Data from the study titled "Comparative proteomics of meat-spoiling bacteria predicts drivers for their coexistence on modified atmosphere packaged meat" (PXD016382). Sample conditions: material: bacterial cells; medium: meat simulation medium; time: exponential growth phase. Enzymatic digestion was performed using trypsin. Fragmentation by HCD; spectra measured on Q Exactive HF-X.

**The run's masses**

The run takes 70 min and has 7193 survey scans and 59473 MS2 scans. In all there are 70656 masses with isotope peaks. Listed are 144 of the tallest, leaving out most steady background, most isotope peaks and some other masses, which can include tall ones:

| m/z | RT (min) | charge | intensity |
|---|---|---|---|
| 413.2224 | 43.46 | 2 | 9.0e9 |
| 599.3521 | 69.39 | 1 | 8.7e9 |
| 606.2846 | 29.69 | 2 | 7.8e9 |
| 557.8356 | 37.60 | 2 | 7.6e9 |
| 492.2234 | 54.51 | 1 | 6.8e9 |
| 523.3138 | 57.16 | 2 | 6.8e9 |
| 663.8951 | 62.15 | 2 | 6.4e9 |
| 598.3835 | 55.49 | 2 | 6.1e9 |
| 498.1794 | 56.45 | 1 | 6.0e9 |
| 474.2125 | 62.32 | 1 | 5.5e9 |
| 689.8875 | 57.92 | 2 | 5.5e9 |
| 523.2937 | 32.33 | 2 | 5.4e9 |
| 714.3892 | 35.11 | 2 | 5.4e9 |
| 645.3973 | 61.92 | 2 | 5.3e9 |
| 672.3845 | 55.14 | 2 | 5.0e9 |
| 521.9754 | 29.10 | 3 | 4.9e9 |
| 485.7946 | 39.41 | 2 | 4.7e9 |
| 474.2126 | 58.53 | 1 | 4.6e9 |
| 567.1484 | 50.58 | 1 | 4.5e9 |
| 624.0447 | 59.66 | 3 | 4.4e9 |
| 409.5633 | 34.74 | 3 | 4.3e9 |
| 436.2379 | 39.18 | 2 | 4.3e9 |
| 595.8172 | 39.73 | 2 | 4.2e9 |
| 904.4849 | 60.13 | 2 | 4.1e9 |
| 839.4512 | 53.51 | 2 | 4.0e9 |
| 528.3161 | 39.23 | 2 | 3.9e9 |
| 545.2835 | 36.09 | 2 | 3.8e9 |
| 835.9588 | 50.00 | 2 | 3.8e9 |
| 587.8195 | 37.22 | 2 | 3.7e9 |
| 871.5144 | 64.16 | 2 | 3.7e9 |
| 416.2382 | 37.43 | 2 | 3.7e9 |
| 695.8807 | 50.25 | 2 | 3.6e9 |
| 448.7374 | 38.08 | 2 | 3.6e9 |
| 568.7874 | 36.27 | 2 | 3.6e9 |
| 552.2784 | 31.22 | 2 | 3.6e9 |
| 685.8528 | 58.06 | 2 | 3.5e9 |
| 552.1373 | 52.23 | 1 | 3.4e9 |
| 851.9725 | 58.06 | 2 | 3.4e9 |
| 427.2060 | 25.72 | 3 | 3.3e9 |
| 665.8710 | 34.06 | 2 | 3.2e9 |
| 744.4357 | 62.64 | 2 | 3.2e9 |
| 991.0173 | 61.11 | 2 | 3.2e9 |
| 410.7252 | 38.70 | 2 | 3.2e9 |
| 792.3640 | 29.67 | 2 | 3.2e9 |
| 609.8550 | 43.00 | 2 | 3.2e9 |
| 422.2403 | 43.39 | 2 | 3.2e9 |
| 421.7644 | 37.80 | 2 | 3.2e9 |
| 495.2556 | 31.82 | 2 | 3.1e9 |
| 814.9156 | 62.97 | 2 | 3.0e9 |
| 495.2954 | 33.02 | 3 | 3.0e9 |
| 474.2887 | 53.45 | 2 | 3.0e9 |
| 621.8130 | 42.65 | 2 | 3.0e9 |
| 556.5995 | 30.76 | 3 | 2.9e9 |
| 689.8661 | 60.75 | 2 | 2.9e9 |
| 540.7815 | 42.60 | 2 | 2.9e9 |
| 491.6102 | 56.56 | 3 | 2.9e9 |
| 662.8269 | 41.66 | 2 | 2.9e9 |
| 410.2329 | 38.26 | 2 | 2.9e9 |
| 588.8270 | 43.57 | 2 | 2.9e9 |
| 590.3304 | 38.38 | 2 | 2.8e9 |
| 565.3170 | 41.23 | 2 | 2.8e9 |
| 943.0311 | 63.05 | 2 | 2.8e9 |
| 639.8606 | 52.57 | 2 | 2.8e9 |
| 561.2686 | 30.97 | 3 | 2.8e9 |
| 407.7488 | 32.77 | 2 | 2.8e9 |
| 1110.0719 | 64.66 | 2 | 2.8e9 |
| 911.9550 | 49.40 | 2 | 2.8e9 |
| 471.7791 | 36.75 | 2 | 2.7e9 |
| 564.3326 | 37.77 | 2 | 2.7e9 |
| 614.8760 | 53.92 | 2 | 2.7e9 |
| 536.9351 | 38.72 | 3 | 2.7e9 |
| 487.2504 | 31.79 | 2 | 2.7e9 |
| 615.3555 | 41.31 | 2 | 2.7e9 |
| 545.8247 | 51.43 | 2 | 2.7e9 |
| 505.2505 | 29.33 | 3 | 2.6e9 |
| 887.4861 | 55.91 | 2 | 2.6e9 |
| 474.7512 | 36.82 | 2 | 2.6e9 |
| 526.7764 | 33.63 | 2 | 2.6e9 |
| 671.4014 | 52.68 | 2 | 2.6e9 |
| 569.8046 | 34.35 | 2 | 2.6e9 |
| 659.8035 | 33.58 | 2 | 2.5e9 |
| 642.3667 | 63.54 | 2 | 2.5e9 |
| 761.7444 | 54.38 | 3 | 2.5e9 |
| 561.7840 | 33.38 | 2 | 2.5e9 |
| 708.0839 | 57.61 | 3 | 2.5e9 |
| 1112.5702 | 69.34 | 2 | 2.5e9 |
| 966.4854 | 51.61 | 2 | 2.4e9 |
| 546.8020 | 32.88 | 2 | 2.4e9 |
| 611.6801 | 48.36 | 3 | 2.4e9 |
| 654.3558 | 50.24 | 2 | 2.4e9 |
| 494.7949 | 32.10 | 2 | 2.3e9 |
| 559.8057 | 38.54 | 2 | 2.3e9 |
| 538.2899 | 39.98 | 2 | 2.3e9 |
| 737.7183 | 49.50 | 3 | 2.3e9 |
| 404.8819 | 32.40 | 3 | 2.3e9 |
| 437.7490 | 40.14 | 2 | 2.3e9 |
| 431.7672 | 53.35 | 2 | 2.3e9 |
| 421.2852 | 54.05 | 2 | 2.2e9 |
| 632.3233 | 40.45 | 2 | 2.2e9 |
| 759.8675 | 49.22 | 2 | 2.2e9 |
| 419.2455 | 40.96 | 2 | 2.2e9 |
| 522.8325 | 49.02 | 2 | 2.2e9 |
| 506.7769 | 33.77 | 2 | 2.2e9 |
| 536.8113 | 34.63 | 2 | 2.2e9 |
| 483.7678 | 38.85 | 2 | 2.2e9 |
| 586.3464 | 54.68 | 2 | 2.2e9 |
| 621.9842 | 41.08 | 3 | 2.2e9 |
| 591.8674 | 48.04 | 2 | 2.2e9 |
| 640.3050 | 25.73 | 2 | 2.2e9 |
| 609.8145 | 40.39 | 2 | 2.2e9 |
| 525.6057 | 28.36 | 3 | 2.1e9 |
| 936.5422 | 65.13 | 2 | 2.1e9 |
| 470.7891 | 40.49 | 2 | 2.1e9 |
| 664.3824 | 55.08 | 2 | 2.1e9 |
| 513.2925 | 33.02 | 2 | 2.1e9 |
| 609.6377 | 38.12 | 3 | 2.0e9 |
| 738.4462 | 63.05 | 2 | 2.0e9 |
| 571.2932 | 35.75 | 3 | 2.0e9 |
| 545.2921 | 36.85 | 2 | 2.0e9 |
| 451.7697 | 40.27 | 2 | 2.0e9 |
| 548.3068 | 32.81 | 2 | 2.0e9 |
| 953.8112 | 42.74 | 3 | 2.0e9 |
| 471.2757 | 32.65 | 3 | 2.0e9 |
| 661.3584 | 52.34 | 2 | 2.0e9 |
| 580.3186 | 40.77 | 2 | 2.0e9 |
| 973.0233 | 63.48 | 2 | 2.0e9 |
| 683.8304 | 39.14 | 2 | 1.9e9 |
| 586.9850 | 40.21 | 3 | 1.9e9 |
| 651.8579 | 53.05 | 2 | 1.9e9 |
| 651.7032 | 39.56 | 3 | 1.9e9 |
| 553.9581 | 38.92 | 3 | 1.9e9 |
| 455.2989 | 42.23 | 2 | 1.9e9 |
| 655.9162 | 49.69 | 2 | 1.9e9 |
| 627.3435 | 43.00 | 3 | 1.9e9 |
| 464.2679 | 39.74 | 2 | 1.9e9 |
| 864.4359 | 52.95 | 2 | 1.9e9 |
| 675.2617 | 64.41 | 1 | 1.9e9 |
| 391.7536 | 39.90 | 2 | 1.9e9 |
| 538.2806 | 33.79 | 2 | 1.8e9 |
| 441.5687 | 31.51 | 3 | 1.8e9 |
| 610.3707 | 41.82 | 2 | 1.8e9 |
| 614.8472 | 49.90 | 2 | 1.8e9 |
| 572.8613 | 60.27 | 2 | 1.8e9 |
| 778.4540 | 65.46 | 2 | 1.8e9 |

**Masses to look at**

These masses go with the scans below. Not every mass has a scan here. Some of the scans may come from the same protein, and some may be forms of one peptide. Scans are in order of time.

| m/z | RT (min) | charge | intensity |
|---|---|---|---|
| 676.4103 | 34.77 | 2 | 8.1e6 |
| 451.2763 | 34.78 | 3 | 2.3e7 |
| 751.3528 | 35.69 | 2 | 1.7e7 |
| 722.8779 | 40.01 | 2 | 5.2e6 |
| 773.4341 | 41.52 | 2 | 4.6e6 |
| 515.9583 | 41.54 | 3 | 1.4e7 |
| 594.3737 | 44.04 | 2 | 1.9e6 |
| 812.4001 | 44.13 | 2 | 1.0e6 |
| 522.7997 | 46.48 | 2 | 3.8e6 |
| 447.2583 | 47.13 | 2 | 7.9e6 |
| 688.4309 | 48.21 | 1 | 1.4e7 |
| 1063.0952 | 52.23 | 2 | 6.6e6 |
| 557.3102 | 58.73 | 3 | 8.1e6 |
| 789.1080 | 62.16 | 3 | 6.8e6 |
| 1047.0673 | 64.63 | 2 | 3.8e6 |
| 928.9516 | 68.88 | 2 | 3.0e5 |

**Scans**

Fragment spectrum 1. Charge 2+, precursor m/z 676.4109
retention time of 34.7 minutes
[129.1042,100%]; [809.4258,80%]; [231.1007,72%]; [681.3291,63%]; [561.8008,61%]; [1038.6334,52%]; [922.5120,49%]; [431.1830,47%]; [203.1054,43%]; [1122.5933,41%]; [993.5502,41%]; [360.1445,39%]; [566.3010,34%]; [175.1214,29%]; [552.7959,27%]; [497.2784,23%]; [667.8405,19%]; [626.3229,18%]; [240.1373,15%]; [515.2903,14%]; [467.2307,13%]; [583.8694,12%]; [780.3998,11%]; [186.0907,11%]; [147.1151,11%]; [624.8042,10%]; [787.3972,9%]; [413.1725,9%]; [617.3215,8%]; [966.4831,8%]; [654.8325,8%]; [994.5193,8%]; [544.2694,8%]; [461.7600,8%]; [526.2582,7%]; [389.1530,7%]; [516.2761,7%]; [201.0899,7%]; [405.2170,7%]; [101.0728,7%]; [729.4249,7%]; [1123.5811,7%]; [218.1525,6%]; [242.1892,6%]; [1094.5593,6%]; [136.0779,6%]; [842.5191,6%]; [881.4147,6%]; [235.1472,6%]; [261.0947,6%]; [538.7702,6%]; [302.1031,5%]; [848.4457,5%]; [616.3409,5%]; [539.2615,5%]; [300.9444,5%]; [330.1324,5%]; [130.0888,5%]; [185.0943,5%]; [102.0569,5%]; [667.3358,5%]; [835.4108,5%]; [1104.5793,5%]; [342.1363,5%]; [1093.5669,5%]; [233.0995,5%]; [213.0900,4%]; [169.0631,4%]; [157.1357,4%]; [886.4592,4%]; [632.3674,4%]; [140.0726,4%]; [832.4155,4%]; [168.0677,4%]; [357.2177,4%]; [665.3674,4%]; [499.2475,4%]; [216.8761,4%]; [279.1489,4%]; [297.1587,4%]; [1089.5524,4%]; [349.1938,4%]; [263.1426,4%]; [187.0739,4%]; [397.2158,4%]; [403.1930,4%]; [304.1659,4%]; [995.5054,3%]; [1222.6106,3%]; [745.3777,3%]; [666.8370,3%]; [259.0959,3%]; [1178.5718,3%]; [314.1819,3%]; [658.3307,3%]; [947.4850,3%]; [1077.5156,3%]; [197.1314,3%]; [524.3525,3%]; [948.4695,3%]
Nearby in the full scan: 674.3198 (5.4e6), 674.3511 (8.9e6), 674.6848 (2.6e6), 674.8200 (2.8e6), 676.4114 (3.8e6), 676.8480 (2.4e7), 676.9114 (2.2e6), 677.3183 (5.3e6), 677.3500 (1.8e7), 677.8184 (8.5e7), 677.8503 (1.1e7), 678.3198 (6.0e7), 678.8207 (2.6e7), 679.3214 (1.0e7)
Best candidate: GQKPVILTPEAAK (0.90)
Source protein: LLM class flavin-dependent oxidoreductase (CKN69_04620, A0A2R8A434)
Annotated peaks: Imm-Q at 101.0728; Imm-E at 102.0569; y1-H2O+ at 129.1042; y1-NH3+ at 130.0888; y1+ at 147.1151; b2-NH3+ at 169.0631; b2+ at 186.0907; y2+ at 218.1525; b3-NH3+ at 297.1587; y5-H2O+ at 497.2784; y5+ at 515.2903; y11++ at 583.8694; y6+ at 616.3409; y7+ at 729.4249; y10+ at 1038.6334
Probably mixed in: TEEALKDVYER (2+), giving y1+ at 175.1214; b2+ at 231.1007; y2+ at 304.1659; b3+ at 360.1445; b4+ at 431.1830; y3+ at 467.2307; b5+ at 544.2694; y4+ at 566.3010; y5+ at 681.3291; b7+ at 787.3972; y6+ at 809.4258; b8+ at 886.4592; y7+ at 922.5120; y8+ at 993.5502; y9+ at 1122.5933; b10+ at 1178.5718

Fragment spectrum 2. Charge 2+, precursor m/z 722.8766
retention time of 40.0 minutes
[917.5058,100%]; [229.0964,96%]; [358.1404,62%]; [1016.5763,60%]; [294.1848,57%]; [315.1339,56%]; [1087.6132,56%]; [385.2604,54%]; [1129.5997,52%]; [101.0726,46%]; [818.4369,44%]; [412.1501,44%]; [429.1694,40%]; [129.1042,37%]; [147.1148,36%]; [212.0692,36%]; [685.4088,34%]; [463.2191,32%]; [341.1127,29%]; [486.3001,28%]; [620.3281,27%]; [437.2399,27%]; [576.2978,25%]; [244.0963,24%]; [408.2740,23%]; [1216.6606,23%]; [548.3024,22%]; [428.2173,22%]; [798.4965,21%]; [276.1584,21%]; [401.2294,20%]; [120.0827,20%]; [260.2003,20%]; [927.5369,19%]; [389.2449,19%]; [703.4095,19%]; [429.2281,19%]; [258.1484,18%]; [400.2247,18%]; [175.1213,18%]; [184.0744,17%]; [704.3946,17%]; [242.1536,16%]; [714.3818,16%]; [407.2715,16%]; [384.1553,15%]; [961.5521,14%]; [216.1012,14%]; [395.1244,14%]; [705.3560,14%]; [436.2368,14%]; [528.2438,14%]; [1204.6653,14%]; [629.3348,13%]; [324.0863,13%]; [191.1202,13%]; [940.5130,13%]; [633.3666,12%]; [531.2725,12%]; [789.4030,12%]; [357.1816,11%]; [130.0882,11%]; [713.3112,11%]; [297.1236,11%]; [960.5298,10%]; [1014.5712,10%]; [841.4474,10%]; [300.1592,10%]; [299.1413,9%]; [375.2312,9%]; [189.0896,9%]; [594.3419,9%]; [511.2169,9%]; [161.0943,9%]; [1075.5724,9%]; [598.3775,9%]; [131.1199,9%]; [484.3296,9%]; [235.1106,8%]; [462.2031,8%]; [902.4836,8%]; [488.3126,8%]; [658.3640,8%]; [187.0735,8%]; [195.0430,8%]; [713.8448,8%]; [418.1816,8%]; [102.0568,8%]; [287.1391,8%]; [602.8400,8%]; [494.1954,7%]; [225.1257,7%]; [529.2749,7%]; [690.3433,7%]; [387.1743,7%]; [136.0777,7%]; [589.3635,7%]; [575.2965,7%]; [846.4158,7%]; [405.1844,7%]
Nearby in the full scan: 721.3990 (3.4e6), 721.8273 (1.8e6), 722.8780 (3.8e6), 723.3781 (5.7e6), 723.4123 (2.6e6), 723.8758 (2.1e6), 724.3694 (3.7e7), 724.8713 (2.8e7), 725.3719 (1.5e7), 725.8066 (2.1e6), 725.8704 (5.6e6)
Best candidate: NNEAVVDNSLIEK (0.99)
Source protein: Putative hemin transport system permease protein HrtB (CKN69_12015, A0A7Z8CYB5)
Annotated peaks: Imm-E at 102.0568; y1-H2O+ at 129.1042; y1-NH3+ at 130.0882; y1+ at 147.1148; b2-NH3+ at 212.0692; b2+ at 229.0964; y2-H2O+ at 258.1484; y2+ at 276.1584; int NEA-H2O at 297.1236; int EAV at 300.1592; int NEA at 315.1339; b3-NH3+ at 341.1127; b3+ at 358.1404; y3+ at 389.2449; b4-NH3+ at 412.1501; int VVDN at 428.2173; b5-NH3+ at 511.2169; b5+ at 528.2438; y5+ at 589.3635; y6+ at 703.4095; y7+ at 818.4369; y8+ at 917.5058; y9+ at 1016.5763; y10+ at 1087.6132; y11+ at 1216.6606

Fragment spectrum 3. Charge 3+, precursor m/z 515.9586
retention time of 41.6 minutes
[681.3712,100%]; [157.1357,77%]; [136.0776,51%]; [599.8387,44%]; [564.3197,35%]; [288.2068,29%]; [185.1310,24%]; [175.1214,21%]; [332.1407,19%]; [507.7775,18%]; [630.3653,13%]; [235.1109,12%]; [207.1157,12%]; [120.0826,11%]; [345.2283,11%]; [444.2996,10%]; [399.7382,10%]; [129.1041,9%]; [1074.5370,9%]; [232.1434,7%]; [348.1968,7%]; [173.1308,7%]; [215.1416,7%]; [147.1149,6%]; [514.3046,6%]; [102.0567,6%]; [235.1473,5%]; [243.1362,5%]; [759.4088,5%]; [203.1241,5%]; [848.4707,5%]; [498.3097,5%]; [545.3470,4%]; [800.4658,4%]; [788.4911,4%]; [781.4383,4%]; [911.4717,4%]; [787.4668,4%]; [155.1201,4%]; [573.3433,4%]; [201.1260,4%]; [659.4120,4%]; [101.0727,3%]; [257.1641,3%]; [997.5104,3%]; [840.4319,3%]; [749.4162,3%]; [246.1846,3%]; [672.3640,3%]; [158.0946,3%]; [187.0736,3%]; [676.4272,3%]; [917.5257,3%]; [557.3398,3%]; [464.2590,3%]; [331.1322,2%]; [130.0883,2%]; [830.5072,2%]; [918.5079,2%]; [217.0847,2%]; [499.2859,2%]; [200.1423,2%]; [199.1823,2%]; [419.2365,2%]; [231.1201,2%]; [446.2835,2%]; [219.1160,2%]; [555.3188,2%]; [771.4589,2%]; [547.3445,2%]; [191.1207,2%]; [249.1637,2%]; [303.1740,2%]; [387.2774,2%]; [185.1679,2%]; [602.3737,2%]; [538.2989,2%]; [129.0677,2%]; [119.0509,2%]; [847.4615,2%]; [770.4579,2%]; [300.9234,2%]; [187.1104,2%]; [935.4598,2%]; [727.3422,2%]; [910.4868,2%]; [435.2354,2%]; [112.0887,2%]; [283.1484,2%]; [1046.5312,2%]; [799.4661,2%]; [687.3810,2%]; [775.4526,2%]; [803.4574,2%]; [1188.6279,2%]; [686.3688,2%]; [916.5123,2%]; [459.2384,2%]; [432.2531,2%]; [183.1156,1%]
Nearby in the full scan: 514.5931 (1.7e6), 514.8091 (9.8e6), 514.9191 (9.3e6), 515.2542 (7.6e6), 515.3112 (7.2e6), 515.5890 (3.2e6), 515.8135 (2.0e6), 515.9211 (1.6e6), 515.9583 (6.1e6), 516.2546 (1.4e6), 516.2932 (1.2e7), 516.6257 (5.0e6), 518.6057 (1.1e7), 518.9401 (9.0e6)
Best candidate: AIYALSEGARPELR (0.99)
Source protein: LLM class flavin-dependent oxidoreductase (CKN69_04620, A0A2R8A434)
Annotated peaks: int GA-CO at 101.0727; Imm-E at 102.0567; Imm-R-NH3 at 112.0887; int GA at 129.0677; Imm-Y at 136.0776; a2+ at 157.1357; y1-NH3+ at 158.0946; int LS-CO at 173.1308; y1+ at 175.1214; int LS-H2O at 183.1156; b2+ at 185.1310; int EG at 187.0736; int LS at 201.1260; int YA-CO at 207.1157; int EL-CO at 215.1416; int SE at 217.0847; int YA at 235.1109; int EL at 243.1362; y2+ at 288.2068; b3+ at 348.1968; y7++ at 399.7382; b4+ at 419.2365; y8++ at 464.2590; y9++ at 507.7775; y4+ at 514.3046; y10-H2O++ at 555.3188; y10++ at 564.3197; y11++ at 599.8387; y12-H2O++ at 672.3640; y12++ at 681.3712; y7-NH3+ at 781.4383; y8-NH3+ at 910.4868; y9-NH3+ at 997.5104
Probably mixed in: KLGFVGGQEGEVIGR (3+), giving y2+ at 232.1434; y3+ at 345.2283; y4+ at 444.2996; b4+ at 446.2835; y5+ at 573.3433; b6+ at 602.3737; y6+ at 630.3653; y7+ at 759.4088

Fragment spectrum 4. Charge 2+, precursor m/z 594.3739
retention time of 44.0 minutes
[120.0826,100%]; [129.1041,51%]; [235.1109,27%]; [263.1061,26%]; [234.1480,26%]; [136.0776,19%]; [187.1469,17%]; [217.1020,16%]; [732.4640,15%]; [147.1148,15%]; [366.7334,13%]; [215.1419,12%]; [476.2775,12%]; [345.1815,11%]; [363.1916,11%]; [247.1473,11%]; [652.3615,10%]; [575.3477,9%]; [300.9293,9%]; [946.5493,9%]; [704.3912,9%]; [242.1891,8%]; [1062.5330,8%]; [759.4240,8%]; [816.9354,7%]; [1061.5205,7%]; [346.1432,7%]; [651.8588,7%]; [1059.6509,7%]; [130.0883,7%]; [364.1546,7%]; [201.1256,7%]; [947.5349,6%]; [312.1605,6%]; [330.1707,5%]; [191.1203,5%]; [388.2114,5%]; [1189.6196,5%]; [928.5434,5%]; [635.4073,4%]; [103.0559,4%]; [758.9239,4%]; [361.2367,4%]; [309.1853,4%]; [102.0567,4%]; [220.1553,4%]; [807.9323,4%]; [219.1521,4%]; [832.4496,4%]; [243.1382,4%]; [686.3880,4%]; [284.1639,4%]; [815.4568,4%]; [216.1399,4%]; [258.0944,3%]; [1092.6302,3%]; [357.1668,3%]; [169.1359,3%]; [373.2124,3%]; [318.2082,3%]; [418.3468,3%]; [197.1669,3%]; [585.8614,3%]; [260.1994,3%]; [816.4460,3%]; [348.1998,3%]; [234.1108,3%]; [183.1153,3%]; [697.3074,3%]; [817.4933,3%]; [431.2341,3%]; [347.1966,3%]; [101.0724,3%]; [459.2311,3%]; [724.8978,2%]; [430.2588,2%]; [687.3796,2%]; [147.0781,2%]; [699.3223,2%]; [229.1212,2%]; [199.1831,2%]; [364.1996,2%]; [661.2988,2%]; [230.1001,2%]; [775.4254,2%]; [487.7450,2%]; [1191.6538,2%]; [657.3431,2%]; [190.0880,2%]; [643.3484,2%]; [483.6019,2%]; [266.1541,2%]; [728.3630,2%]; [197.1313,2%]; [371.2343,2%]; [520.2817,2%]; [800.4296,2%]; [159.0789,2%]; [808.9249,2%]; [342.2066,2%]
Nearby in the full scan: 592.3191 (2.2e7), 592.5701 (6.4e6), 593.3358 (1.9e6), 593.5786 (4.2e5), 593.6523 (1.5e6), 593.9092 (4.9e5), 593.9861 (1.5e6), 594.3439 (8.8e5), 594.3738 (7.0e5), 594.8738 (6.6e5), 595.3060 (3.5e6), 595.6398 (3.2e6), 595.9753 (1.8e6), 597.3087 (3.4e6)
Best candidate: KLETTLELIK (0.90)
Source protein: LLM class flavin-dependent oxidoreductase (CKN69_04620, A0A2R8A434)
Annotated peaks: Imm-E at 102.0567; y1-H2O+ at 129.1041; y1-NH3+ at 130.0883; y1+ at 147.1148; b2+ at 242.1891; y2+ at 260.1994; b3+ at 371.2343; precursor-NH3++ at 585.8614; b7+ at 815.4568; b8+ at 928.5434; y8+ at 946.5493; y9+ at 1059.6509
Probably mixed in: FDTILKDNGAEVIESK (3+), giving y2+ at 234.1480; b2+ at 263.1061; y3+ at 363.1916; b3+ at 364.1546; y4+ at 476.2775; y5+ at 575.3477; y6+ at 704.3912; y7+ at 775.4254; y8+ at 832.4496; y10+ at 1061.5205; y11+ at 1189.6196

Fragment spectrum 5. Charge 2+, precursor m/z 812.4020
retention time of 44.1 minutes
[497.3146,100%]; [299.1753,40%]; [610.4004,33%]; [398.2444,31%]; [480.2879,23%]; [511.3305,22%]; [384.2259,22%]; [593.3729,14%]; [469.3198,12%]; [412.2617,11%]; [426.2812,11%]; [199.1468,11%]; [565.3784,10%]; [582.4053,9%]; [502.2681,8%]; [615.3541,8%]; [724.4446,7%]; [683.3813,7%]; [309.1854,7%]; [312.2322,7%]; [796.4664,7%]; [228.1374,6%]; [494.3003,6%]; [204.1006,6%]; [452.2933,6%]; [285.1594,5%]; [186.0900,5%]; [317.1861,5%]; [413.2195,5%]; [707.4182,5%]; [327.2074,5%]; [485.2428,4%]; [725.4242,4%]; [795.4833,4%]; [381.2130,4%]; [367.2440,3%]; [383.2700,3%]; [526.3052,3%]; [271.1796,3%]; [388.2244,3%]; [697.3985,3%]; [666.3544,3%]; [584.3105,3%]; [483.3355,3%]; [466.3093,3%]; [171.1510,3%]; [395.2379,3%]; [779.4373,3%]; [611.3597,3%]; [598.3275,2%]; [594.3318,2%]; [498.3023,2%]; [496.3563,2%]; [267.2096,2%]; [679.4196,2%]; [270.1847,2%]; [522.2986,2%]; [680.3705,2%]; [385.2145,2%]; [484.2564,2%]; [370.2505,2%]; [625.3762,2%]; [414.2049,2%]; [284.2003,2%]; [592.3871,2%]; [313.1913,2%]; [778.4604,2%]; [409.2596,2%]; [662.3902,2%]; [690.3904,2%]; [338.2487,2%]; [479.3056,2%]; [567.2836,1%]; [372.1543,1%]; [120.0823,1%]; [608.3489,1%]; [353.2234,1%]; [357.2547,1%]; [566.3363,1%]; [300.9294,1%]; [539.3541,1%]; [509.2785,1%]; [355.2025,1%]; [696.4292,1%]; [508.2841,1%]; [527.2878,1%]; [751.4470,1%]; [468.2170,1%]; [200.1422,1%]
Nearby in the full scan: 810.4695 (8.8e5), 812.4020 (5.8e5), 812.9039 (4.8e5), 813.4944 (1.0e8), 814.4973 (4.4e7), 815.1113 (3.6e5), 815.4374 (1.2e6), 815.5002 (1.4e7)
Best candidate: LGTGGTMMMHYSPLK (0.60) / something else (0.40)
Source protein: LLM class flavin-dependent oxidoreductase (CKN69_04620, A0A2R8A434), if the peptide is right
Annotated peaks: y3+ at 357.2547

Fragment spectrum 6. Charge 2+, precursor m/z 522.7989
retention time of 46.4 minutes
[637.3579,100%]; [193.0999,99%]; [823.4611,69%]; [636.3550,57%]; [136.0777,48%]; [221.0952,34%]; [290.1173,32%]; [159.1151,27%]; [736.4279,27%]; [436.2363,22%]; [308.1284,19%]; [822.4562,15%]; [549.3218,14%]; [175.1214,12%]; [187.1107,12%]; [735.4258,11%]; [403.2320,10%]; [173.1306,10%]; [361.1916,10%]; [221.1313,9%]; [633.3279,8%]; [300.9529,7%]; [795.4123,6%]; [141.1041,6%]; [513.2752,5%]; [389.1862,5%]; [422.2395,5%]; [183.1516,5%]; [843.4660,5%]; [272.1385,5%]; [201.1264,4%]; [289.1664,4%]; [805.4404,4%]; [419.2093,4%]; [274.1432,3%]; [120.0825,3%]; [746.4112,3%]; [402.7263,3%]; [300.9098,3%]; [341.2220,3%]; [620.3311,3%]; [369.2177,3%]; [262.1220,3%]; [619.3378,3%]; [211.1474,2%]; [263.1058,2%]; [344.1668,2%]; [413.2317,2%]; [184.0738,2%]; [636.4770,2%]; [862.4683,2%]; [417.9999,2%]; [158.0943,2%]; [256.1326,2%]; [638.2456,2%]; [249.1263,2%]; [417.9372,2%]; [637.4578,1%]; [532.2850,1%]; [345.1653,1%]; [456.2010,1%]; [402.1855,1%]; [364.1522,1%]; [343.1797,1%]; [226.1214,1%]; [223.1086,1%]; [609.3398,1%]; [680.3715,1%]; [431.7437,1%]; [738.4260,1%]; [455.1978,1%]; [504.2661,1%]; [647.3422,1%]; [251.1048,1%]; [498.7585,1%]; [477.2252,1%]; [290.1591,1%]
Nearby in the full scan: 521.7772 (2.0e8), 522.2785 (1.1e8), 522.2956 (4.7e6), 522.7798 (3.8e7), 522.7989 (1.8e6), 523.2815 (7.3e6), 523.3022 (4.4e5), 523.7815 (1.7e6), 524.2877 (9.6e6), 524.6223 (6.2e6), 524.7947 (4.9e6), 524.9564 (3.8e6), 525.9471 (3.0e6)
Best candidate: SLPLTELDR at M+1 (0.70) / something else (0.30)
Source protein: LLM class flavin-dependent oxidoreductase (CKN69_04620, A0A2R8A434), if the peptide is right
Annotated peaks: y1-NH3+ at 158.0943; a2+ at 173.1306; y1+ at 175.1214; b2+ at 201.1264; y2-H2O+ at 272.1385; y3+ at 403.2320; y7-H2O++ at 413.2317; y7++ at 422.2395; y4+ at 532.2850; y5+ at 633.3279; b7-H2O+ at 736.4279; y6+ at 746.4112; y7+ at 843.4660

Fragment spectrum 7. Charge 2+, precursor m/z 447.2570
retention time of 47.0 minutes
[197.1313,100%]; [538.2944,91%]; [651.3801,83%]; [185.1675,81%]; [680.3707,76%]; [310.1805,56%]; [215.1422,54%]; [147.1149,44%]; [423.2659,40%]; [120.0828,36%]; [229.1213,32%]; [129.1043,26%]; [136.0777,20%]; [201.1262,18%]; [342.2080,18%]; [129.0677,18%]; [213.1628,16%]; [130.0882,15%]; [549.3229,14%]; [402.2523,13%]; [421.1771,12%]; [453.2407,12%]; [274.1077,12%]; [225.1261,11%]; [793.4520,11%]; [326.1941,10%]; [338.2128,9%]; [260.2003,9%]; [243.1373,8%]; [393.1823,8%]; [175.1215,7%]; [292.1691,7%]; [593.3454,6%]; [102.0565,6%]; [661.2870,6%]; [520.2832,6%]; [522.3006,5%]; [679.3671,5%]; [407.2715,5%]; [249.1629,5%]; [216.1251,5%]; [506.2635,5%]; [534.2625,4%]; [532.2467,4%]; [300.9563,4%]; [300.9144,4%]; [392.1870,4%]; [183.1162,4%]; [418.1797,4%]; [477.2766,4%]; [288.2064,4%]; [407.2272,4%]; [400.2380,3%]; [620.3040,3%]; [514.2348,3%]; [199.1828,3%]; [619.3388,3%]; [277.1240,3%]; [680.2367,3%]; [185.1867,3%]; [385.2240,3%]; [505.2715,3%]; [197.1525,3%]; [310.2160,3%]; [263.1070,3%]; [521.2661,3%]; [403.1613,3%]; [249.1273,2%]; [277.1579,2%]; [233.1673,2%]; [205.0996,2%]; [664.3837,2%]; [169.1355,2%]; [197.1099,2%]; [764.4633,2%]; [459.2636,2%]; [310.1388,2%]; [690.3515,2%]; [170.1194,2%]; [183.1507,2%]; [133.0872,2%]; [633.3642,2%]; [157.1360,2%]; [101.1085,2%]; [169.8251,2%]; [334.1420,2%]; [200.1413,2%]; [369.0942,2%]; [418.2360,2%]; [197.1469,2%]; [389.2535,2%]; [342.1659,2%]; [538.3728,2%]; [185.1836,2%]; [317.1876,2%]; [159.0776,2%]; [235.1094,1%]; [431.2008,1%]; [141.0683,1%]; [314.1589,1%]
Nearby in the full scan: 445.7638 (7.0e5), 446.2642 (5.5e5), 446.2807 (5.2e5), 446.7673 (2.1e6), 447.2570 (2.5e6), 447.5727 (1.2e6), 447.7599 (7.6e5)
Best candidate: EILDLYK (0.98)
Source protein: LLM class flavin-dependent oxidoreductase (CKN69_04620, A0A2R8A434)
Annotated peaks: Imm-K at 101.1085; a1+ at 102.0565; y1-H2O+ at 129.1043; y1-NH3+ at 130.0882; Imm-Y at 136.0777; y1+ at 147.1149; int LD-CO at 201.1262; a2+ at 215.1422; b2-H2O+ at 225.1261; int LD at 229.1213; b2+ at 243.1373; int LY-CO at 249.1629; int LY at 277.1579; y2-H2O+ at 292.1691; y2+ at 310.1805; y5-H2O++ at 317.1876; y5++ at 326.1941; b3-H2O+ at 338.2128; int ILD at 342.2080; int DLY at 392.1870; y3+ at 423.2659; b4-H2O+ at 453.2407; int LDLY at 505.2715; y4-H2O+ at 520.2832; y4-NH3+ at 521.2661; y4+ at 538.2944; y5-H2O+ at 633.3642; y5+ at 651.3801; y6+ at 764.4633

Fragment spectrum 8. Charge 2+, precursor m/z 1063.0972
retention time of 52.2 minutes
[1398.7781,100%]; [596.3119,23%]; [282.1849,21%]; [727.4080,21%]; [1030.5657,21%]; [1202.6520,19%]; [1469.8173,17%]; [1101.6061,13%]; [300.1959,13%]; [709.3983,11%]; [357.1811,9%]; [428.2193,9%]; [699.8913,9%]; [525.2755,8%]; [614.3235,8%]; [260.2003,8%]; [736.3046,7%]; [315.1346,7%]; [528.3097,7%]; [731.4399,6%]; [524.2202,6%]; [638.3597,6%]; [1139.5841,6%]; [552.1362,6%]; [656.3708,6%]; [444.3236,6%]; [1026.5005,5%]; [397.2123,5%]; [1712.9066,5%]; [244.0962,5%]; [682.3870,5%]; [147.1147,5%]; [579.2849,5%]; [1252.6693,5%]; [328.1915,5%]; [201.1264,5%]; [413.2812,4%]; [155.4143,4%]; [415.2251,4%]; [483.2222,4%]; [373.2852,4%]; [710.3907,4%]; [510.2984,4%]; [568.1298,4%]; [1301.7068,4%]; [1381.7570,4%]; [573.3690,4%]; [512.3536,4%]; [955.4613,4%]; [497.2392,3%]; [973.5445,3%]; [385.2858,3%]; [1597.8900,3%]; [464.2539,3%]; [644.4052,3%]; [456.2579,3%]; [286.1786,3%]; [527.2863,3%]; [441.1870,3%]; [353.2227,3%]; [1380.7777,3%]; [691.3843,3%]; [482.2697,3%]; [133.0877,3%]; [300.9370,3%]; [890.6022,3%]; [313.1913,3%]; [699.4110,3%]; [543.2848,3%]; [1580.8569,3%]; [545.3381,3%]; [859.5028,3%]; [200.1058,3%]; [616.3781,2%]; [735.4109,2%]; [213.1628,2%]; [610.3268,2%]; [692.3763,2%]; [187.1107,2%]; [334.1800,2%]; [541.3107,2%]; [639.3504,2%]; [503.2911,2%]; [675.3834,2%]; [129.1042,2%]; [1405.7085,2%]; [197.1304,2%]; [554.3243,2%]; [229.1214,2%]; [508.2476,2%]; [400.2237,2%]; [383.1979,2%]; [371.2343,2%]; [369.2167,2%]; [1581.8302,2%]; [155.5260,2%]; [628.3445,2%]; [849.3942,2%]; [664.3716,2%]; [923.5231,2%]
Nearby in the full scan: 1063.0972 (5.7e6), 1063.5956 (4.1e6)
Best candidate: LSVLDQAPVTAGNQSAEAIIK (0.99)
Source protein: LLM class flavin-dependent oxidoreductase (CKN69_04620, A0A2R8A434)
Annotated peaks: y1-H2O+ at 129.1042; y1+ at 147.1147; int SV at 187.1107; int PV at 197.1304; int QA at 200.1058; b2+ at 201.1264; int VL at 213.1628; int LD at 229.1214; int DQ at 244.0962; y2+ at 260.2003; b3-H2O+ at 282.1849; b3+ at 300.1959; int DQA at 315.1346; int VLD at 328.1915; int LDQ at 357.1811; int APVT at 369.2167; y3+ at 373.2852; a4+ at 385.2858; b4+ at 413.2812; int SVLD at 415.2251; int LDQA at 428.2193; y4+ at 444.3236; b5-H2O+ at 510.2984; b5+ at 528.3097; y5+ at 573.3690; b6-H2O+ at 638.3597; y6+ at 644.4052; b6+ at 656.3708; y14-NH3++ at 691.3843; a7+ at 699.4110; y14++ at 699.8913; b7-H2O+ at 709.3983; b7+ at 727.4080; y7+ at 731.4399; y15++ at 735.4109; y8+ at 859.5028; b9+ at 923.5231; y9+ at 973.5445; y10+ at 1030.5657; y11+ at 1101.6061; y12+ at 1202.6520; y14-H2O+ at 1380.7777; y14-NH3+ at 1381.7570; y14+ at 1398.7781; y15+ at 1469.8173; y16-NH3+ at 1580.8569; y17+ at 1712.9066

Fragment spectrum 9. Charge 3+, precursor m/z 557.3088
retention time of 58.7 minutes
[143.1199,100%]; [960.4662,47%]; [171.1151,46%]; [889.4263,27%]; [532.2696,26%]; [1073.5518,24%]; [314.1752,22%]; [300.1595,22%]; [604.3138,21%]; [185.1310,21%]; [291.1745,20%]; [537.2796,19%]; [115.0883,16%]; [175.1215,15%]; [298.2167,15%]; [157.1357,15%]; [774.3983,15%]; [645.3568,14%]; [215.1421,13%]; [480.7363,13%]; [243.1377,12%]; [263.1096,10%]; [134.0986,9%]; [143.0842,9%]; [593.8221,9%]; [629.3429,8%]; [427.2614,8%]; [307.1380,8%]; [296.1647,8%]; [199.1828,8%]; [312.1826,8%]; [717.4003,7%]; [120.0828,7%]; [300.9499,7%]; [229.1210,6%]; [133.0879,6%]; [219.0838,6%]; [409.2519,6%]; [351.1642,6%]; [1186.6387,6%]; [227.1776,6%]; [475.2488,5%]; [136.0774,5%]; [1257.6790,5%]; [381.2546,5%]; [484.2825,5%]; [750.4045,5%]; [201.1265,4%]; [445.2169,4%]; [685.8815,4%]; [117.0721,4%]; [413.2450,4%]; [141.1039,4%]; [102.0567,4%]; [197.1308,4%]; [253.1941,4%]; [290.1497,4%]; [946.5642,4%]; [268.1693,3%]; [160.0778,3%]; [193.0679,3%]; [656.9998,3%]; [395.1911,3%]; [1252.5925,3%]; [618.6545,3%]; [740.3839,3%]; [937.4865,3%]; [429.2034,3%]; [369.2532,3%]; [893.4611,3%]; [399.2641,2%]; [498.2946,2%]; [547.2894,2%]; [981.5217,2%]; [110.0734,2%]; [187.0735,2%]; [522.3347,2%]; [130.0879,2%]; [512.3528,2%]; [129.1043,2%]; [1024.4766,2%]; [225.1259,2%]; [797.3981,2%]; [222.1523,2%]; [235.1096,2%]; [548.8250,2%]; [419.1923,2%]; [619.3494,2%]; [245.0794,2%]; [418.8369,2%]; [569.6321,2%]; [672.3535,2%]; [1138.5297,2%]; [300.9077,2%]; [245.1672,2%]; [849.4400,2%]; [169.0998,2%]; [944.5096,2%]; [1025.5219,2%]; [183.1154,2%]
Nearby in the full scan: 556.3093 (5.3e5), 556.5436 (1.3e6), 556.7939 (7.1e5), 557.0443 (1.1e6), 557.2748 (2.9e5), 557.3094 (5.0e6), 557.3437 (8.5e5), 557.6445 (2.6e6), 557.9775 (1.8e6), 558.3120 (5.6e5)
Best candidate: AVELALLADELGYHR (0.99)
Source protein: LLM class flavin-dependent oxidoreductase (CKN69_04620, A0A2R8A434)
Annotated peaks: Imm-E at 102.0567; Imm-H at 110.0734; Imm-Y at 136.0774; a2+ at 143.1199; int LA-CO at 157.1357; b2+ at 171.1151; y1+ at 175.1215; int LA at 185.1310; int AD at 187.0735; int LL-CO at 199.1828; int VE-CO at 201.1265; int EL-CO at 215.1421; int EL-H2O at 225.1259; int LL at 227.1776; int VE at 229.1210; int EL at 243.1377; int DE at 245.0794; int ELA-H2O at 296.1647; int LAL at 298.2167; b3+ at 300.1595; y2+ at 312.1826; int ELA at 314.1752; int ALLA at 369.2532; b4+ at 413.2450; int ELAL at 427.2614; int LADE at 429.2034; y7++ at 445.2169; y3+ at 475.2488; y8++ at 480.7363; b5+ at 484.2825; y4+ at 532.2696; y9++ at 537.2796; y10++ at 593.8221; y11++ at 629.3429; y5+ at 645.3568; y12++ at 685.8815; y13++ at 750.4045; y6+ at 774.3983; y7+ at 889.4263; y8+ at 960.4662; y9+ at 1073.5518; y10+ at 1186.6387; y11+ at 1257.6790
Probably mixed in: AALDFLNHSFYNLIGKEDR (4+), giving b2+ at 143.0842; y2+ at 290.1497; y3+ at 419.1923; y4+ at 547.2894; y5+ at 604.3138; y6+ at 717.4003

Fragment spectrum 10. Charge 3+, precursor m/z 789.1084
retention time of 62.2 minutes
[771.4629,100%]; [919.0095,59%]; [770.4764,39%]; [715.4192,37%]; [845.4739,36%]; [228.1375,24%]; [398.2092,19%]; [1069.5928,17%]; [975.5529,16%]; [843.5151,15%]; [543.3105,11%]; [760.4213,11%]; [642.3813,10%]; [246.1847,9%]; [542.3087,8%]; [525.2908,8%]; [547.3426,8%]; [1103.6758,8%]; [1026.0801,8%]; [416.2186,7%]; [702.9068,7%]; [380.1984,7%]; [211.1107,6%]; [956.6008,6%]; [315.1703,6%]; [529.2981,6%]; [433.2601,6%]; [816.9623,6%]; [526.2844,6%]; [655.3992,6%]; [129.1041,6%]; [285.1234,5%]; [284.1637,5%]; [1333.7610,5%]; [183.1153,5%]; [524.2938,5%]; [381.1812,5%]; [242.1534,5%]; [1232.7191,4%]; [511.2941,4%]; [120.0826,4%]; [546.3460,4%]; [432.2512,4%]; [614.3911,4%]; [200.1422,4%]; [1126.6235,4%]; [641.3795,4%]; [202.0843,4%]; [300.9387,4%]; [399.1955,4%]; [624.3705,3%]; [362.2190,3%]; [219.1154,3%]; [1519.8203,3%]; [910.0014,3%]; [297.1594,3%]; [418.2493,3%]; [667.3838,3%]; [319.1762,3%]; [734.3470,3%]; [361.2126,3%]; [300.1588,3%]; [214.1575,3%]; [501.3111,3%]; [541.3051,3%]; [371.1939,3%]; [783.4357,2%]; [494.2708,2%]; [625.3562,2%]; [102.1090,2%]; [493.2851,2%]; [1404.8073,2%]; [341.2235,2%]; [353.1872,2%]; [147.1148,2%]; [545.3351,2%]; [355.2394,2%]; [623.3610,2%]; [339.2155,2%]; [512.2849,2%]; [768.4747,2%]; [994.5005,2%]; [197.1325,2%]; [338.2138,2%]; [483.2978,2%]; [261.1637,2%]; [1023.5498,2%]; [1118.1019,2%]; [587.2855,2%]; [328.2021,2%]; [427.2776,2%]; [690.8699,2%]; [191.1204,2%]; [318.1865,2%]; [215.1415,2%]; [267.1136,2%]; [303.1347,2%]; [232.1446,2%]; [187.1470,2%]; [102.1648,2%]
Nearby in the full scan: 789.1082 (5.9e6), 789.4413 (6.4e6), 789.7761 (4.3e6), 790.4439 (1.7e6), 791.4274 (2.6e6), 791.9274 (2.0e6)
Best candidate: INSTIFGIDATEFLKPSIVSGR (0.99)
Source protein: Putative hemin transport system permease protein HrtB (CKN69_12015, A0A7Z8CYB5)
Annotated peaks: Imm-F at 120.0826; int TI-CO at 187.1470; int TI-H2O at 197.1325; a2+ at 200.1422; int NS at 202.0843; b2-NH3+ at 211.1107; int TI at 215.1415; b2+ at 228.1375; y2+ at 232.1446; int IF at 261.1637; int NST-H2O at 285.1234; b3-H2O+ at 297.1594; int IDA at 300.1588; int NST at 303.1347; b3+ at 315.1703; int IFG at 318.1865; y3+ at 319.1762; b4-H2O+ at 398.2092; b4-NH3+ at 399.1955; b4+ at 416.2186; y4+ at 418.2493; a5+ at 501.3111; b5-H2O+ at 511.2941; b5-NH3+ at 512.2849; b5+ at 529.2981; int PSIVSG at 541.3051; y12++ at 667.3838; y13++ at 702.9068; y7+ at 715.4192; y14++ at 760.4213; precursor-NH3+++ at 783.4357; y15++ at 816.9623; y8+ at 843.5151; y16++ at 845.4739; y17-H2O++ at 910.0014; y17++ at 919.0095; y9+ at 956.6008; y18++ at 975.5529; y19++ at 1026.0801; y20++ at 1069.5928; y10+ at 1103.6758; y21-NH3++ at 1118.1019; y21++ at 1126.6235; y11+ at 1232.7191; y12+ at 1333.7610; y13+ at 1404.8073; y14+ at 1519.8203

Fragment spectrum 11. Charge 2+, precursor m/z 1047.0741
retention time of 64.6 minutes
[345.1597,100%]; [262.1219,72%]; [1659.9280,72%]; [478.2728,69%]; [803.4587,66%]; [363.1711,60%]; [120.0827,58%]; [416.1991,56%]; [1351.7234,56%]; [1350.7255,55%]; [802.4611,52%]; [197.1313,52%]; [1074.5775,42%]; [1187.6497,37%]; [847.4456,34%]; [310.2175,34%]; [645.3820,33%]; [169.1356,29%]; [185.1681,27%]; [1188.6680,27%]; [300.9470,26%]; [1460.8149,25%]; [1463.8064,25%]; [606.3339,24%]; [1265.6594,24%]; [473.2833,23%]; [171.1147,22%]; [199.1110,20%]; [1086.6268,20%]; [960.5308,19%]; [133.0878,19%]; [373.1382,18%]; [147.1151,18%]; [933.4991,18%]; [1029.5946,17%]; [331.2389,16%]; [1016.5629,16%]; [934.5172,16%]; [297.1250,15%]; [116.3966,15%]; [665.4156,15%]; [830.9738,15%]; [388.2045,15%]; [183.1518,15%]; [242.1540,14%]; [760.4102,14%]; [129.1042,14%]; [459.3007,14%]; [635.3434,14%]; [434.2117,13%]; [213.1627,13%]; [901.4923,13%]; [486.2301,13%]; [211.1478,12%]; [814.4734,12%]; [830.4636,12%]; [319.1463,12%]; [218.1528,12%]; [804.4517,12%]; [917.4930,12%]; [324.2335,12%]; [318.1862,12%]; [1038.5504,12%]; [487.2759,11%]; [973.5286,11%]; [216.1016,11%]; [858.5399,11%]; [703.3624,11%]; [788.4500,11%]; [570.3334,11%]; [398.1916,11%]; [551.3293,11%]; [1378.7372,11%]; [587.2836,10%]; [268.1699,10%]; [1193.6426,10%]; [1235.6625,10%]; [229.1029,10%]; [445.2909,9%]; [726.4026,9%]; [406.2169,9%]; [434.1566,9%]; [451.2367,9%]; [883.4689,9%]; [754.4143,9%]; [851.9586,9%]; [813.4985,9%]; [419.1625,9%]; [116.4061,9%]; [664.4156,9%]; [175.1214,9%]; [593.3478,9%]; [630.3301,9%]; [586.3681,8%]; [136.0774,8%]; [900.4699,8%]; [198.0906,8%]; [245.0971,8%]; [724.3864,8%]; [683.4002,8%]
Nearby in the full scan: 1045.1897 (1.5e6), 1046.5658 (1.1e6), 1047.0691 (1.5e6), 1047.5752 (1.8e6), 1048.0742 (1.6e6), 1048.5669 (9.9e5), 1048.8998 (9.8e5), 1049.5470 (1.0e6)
Best candidate: FNTAPVIYLNLSDWQLAK (0.99)
Source protein: Putative hemin transport system permease protein HrtB (CKN69_12015, A0A7Z8CYB5)
Annotated peaks: Imm-F at 120.0827; y1-H2O+ at 129.1042; Imm-Y at 136.0774; y1+ at 147.1151; y2+ at 218.1528; b2-NH3+ at 245.0971; b2+ at 262.1219; int APV at 268.1699; int PVI at 310.2175; y3+ at 331.2389; b3-H2O+ at 345.1597; b3+ at 363.1711; a4+ at 406.2169; b4-H2O+ at 416.1991; b4+ at 434.2117; y4+ at 459.3007; int PVIY at 473.2833; int PVIYL at 586.3681; b6+ at 630.3301; y5+ at 645.3820; b7-NH3+ at 726.4026; y6+ at 760.4102; y14++ at 830.4636; y7+ at 847.4456; y8+ at 960.5308; y17++ at 973.5286; precursor-NH3++ at 1038.5504; y9+ at 1074.5775; y10+ at 1187.6497; y11+ at 1350.7255; y11+ M+1 at 1351.7234; y12+ at 1463.8064; y14+ at 1659.9280

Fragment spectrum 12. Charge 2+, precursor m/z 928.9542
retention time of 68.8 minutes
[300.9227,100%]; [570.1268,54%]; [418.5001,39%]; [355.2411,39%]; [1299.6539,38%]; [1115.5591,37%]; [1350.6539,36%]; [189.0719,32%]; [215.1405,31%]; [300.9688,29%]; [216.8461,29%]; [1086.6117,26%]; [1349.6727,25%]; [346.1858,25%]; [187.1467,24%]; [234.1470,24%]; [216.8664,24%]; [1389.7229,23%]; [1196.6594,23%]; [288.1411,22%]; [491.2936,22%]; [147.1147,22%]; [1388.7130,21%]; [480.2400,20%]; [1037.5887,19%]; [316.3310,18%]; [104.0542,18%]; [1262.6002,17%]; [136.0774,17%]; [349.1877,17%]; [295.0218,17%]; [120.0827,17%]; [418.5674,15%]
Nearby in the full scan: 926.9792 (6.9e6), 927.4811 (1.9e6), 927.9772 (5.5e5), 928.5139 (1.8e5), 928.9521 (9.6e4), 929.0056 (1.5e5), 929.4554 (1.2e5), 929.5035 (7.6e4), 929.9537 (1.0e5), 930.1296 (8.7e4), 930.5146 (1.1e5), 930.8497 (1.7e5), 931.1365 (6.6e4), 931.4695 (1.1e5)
Best candidate: MGVGYSFAQFFMGSLSK (0.90)
Source protein: LLM class flavin-dependent oxidoreductase (CKN69_04620, A0A2R8A434)
Annotated peaks: Imm-M at 104.0542; Imm-F at 120.0827; Imm-Y at 136.0774; y1+ at 147.1147; b2+ at 189.0719; y2+ at 234.1470; b3+ at 288.1411; y5+ at 491.2936; y10+ at 1115.5591; y12+ at 1349.6727

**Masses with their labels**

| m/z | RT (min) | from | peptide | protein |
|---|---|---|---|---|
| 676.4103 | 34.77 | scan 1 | GQKPVILTPEAAK | LLM class flavin-dependent oxidoreductase (A0A2R8A434) |
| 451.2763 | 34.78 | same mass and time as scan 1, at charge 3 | GQKPVILTPEAAK | LLM class flavin-dependent oxidoreductase (A0A2R8A434) |
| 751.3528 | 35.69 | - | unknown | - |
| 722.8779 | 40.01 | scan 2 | NNEAVVDNSLIEK | Putative hemin transport system permease protein HrtB (A0A7Z8CYB5) |
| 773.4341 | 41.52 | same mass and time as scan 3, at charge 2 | AIYALSEGARPELR | LLM class flavin-dependent oxidoreductase (A0A2R8A434) |
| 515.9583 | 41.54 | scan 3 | AIYALSEGARPELR | LLM class flavin-dependent oxidoreductase (A0A2R8A434) |
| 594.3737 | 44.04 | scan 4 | KLETTLELIK | LLM class flavin-dependent oxidoreductase (A0A2R8A434) |
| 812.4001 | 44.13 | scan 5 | LGTGGTMMMHYSPLK (uncertain) | LLM class flavin-dependent oxidoreductase (A0A2R8A434), if the peptide is right |
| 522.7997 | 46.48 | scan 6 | SLPLTELDR at M+1 (uncertain) | LLM class flavin-dependent oxidoreductase (A0A2R8A434), if the peptide is right |
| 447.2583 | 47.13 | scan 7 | EILDLYK | LLM class flavin-dependent oxidoreductase (A0A2R8A434) |
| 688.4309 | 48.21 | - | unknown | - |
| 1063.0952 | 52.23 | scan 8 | LSVLDQAPVTAGNQSAEAIIK | LLM class flavin-dependent oxidoreductase (A0A2R8A434) |
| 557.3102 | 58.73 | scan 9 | AVELALLADELGYHR | LLM class flavin-dependent oxidoreductase (A0A2R8A434) |
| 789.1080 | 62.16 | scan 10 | INSTIFGIDATEFLKPSIVSGR | Putative hemin transport system permease protein HrtB (A0A7Z8CYB5) |
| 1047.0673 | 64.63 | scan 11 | FNTAPVIYLNLSDWQLAK | Putative hemin transport system permease protein HrtB (A0A7Z8CYB5) |
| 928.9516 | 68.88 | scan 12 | MGVGYSFAQFFMGSLSK | LLM class flavin-dependent oxidoreductase (A0A2R8A434) |

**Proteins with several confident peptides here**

- Scans 1, 3, 4, 7, 8, 9 and 12: 7 peptides of LLM class flavin-dependent oxidoreductase (CKN69_04620, A0A2R8A434). These scans cover residues 3-38, 115-128, 133-142, 182-205 and 251-263 of its 330 residues. Scans 5 and 6 may belong here too.
- Scans 2, 10 and 11: 3 peptides of Putative hemin transport system permease protein HrtB (CKN69_12015, A0A7Z8CYB5). These scans cover residues 102-123, 128-140 and 168-185 of its 358 residues.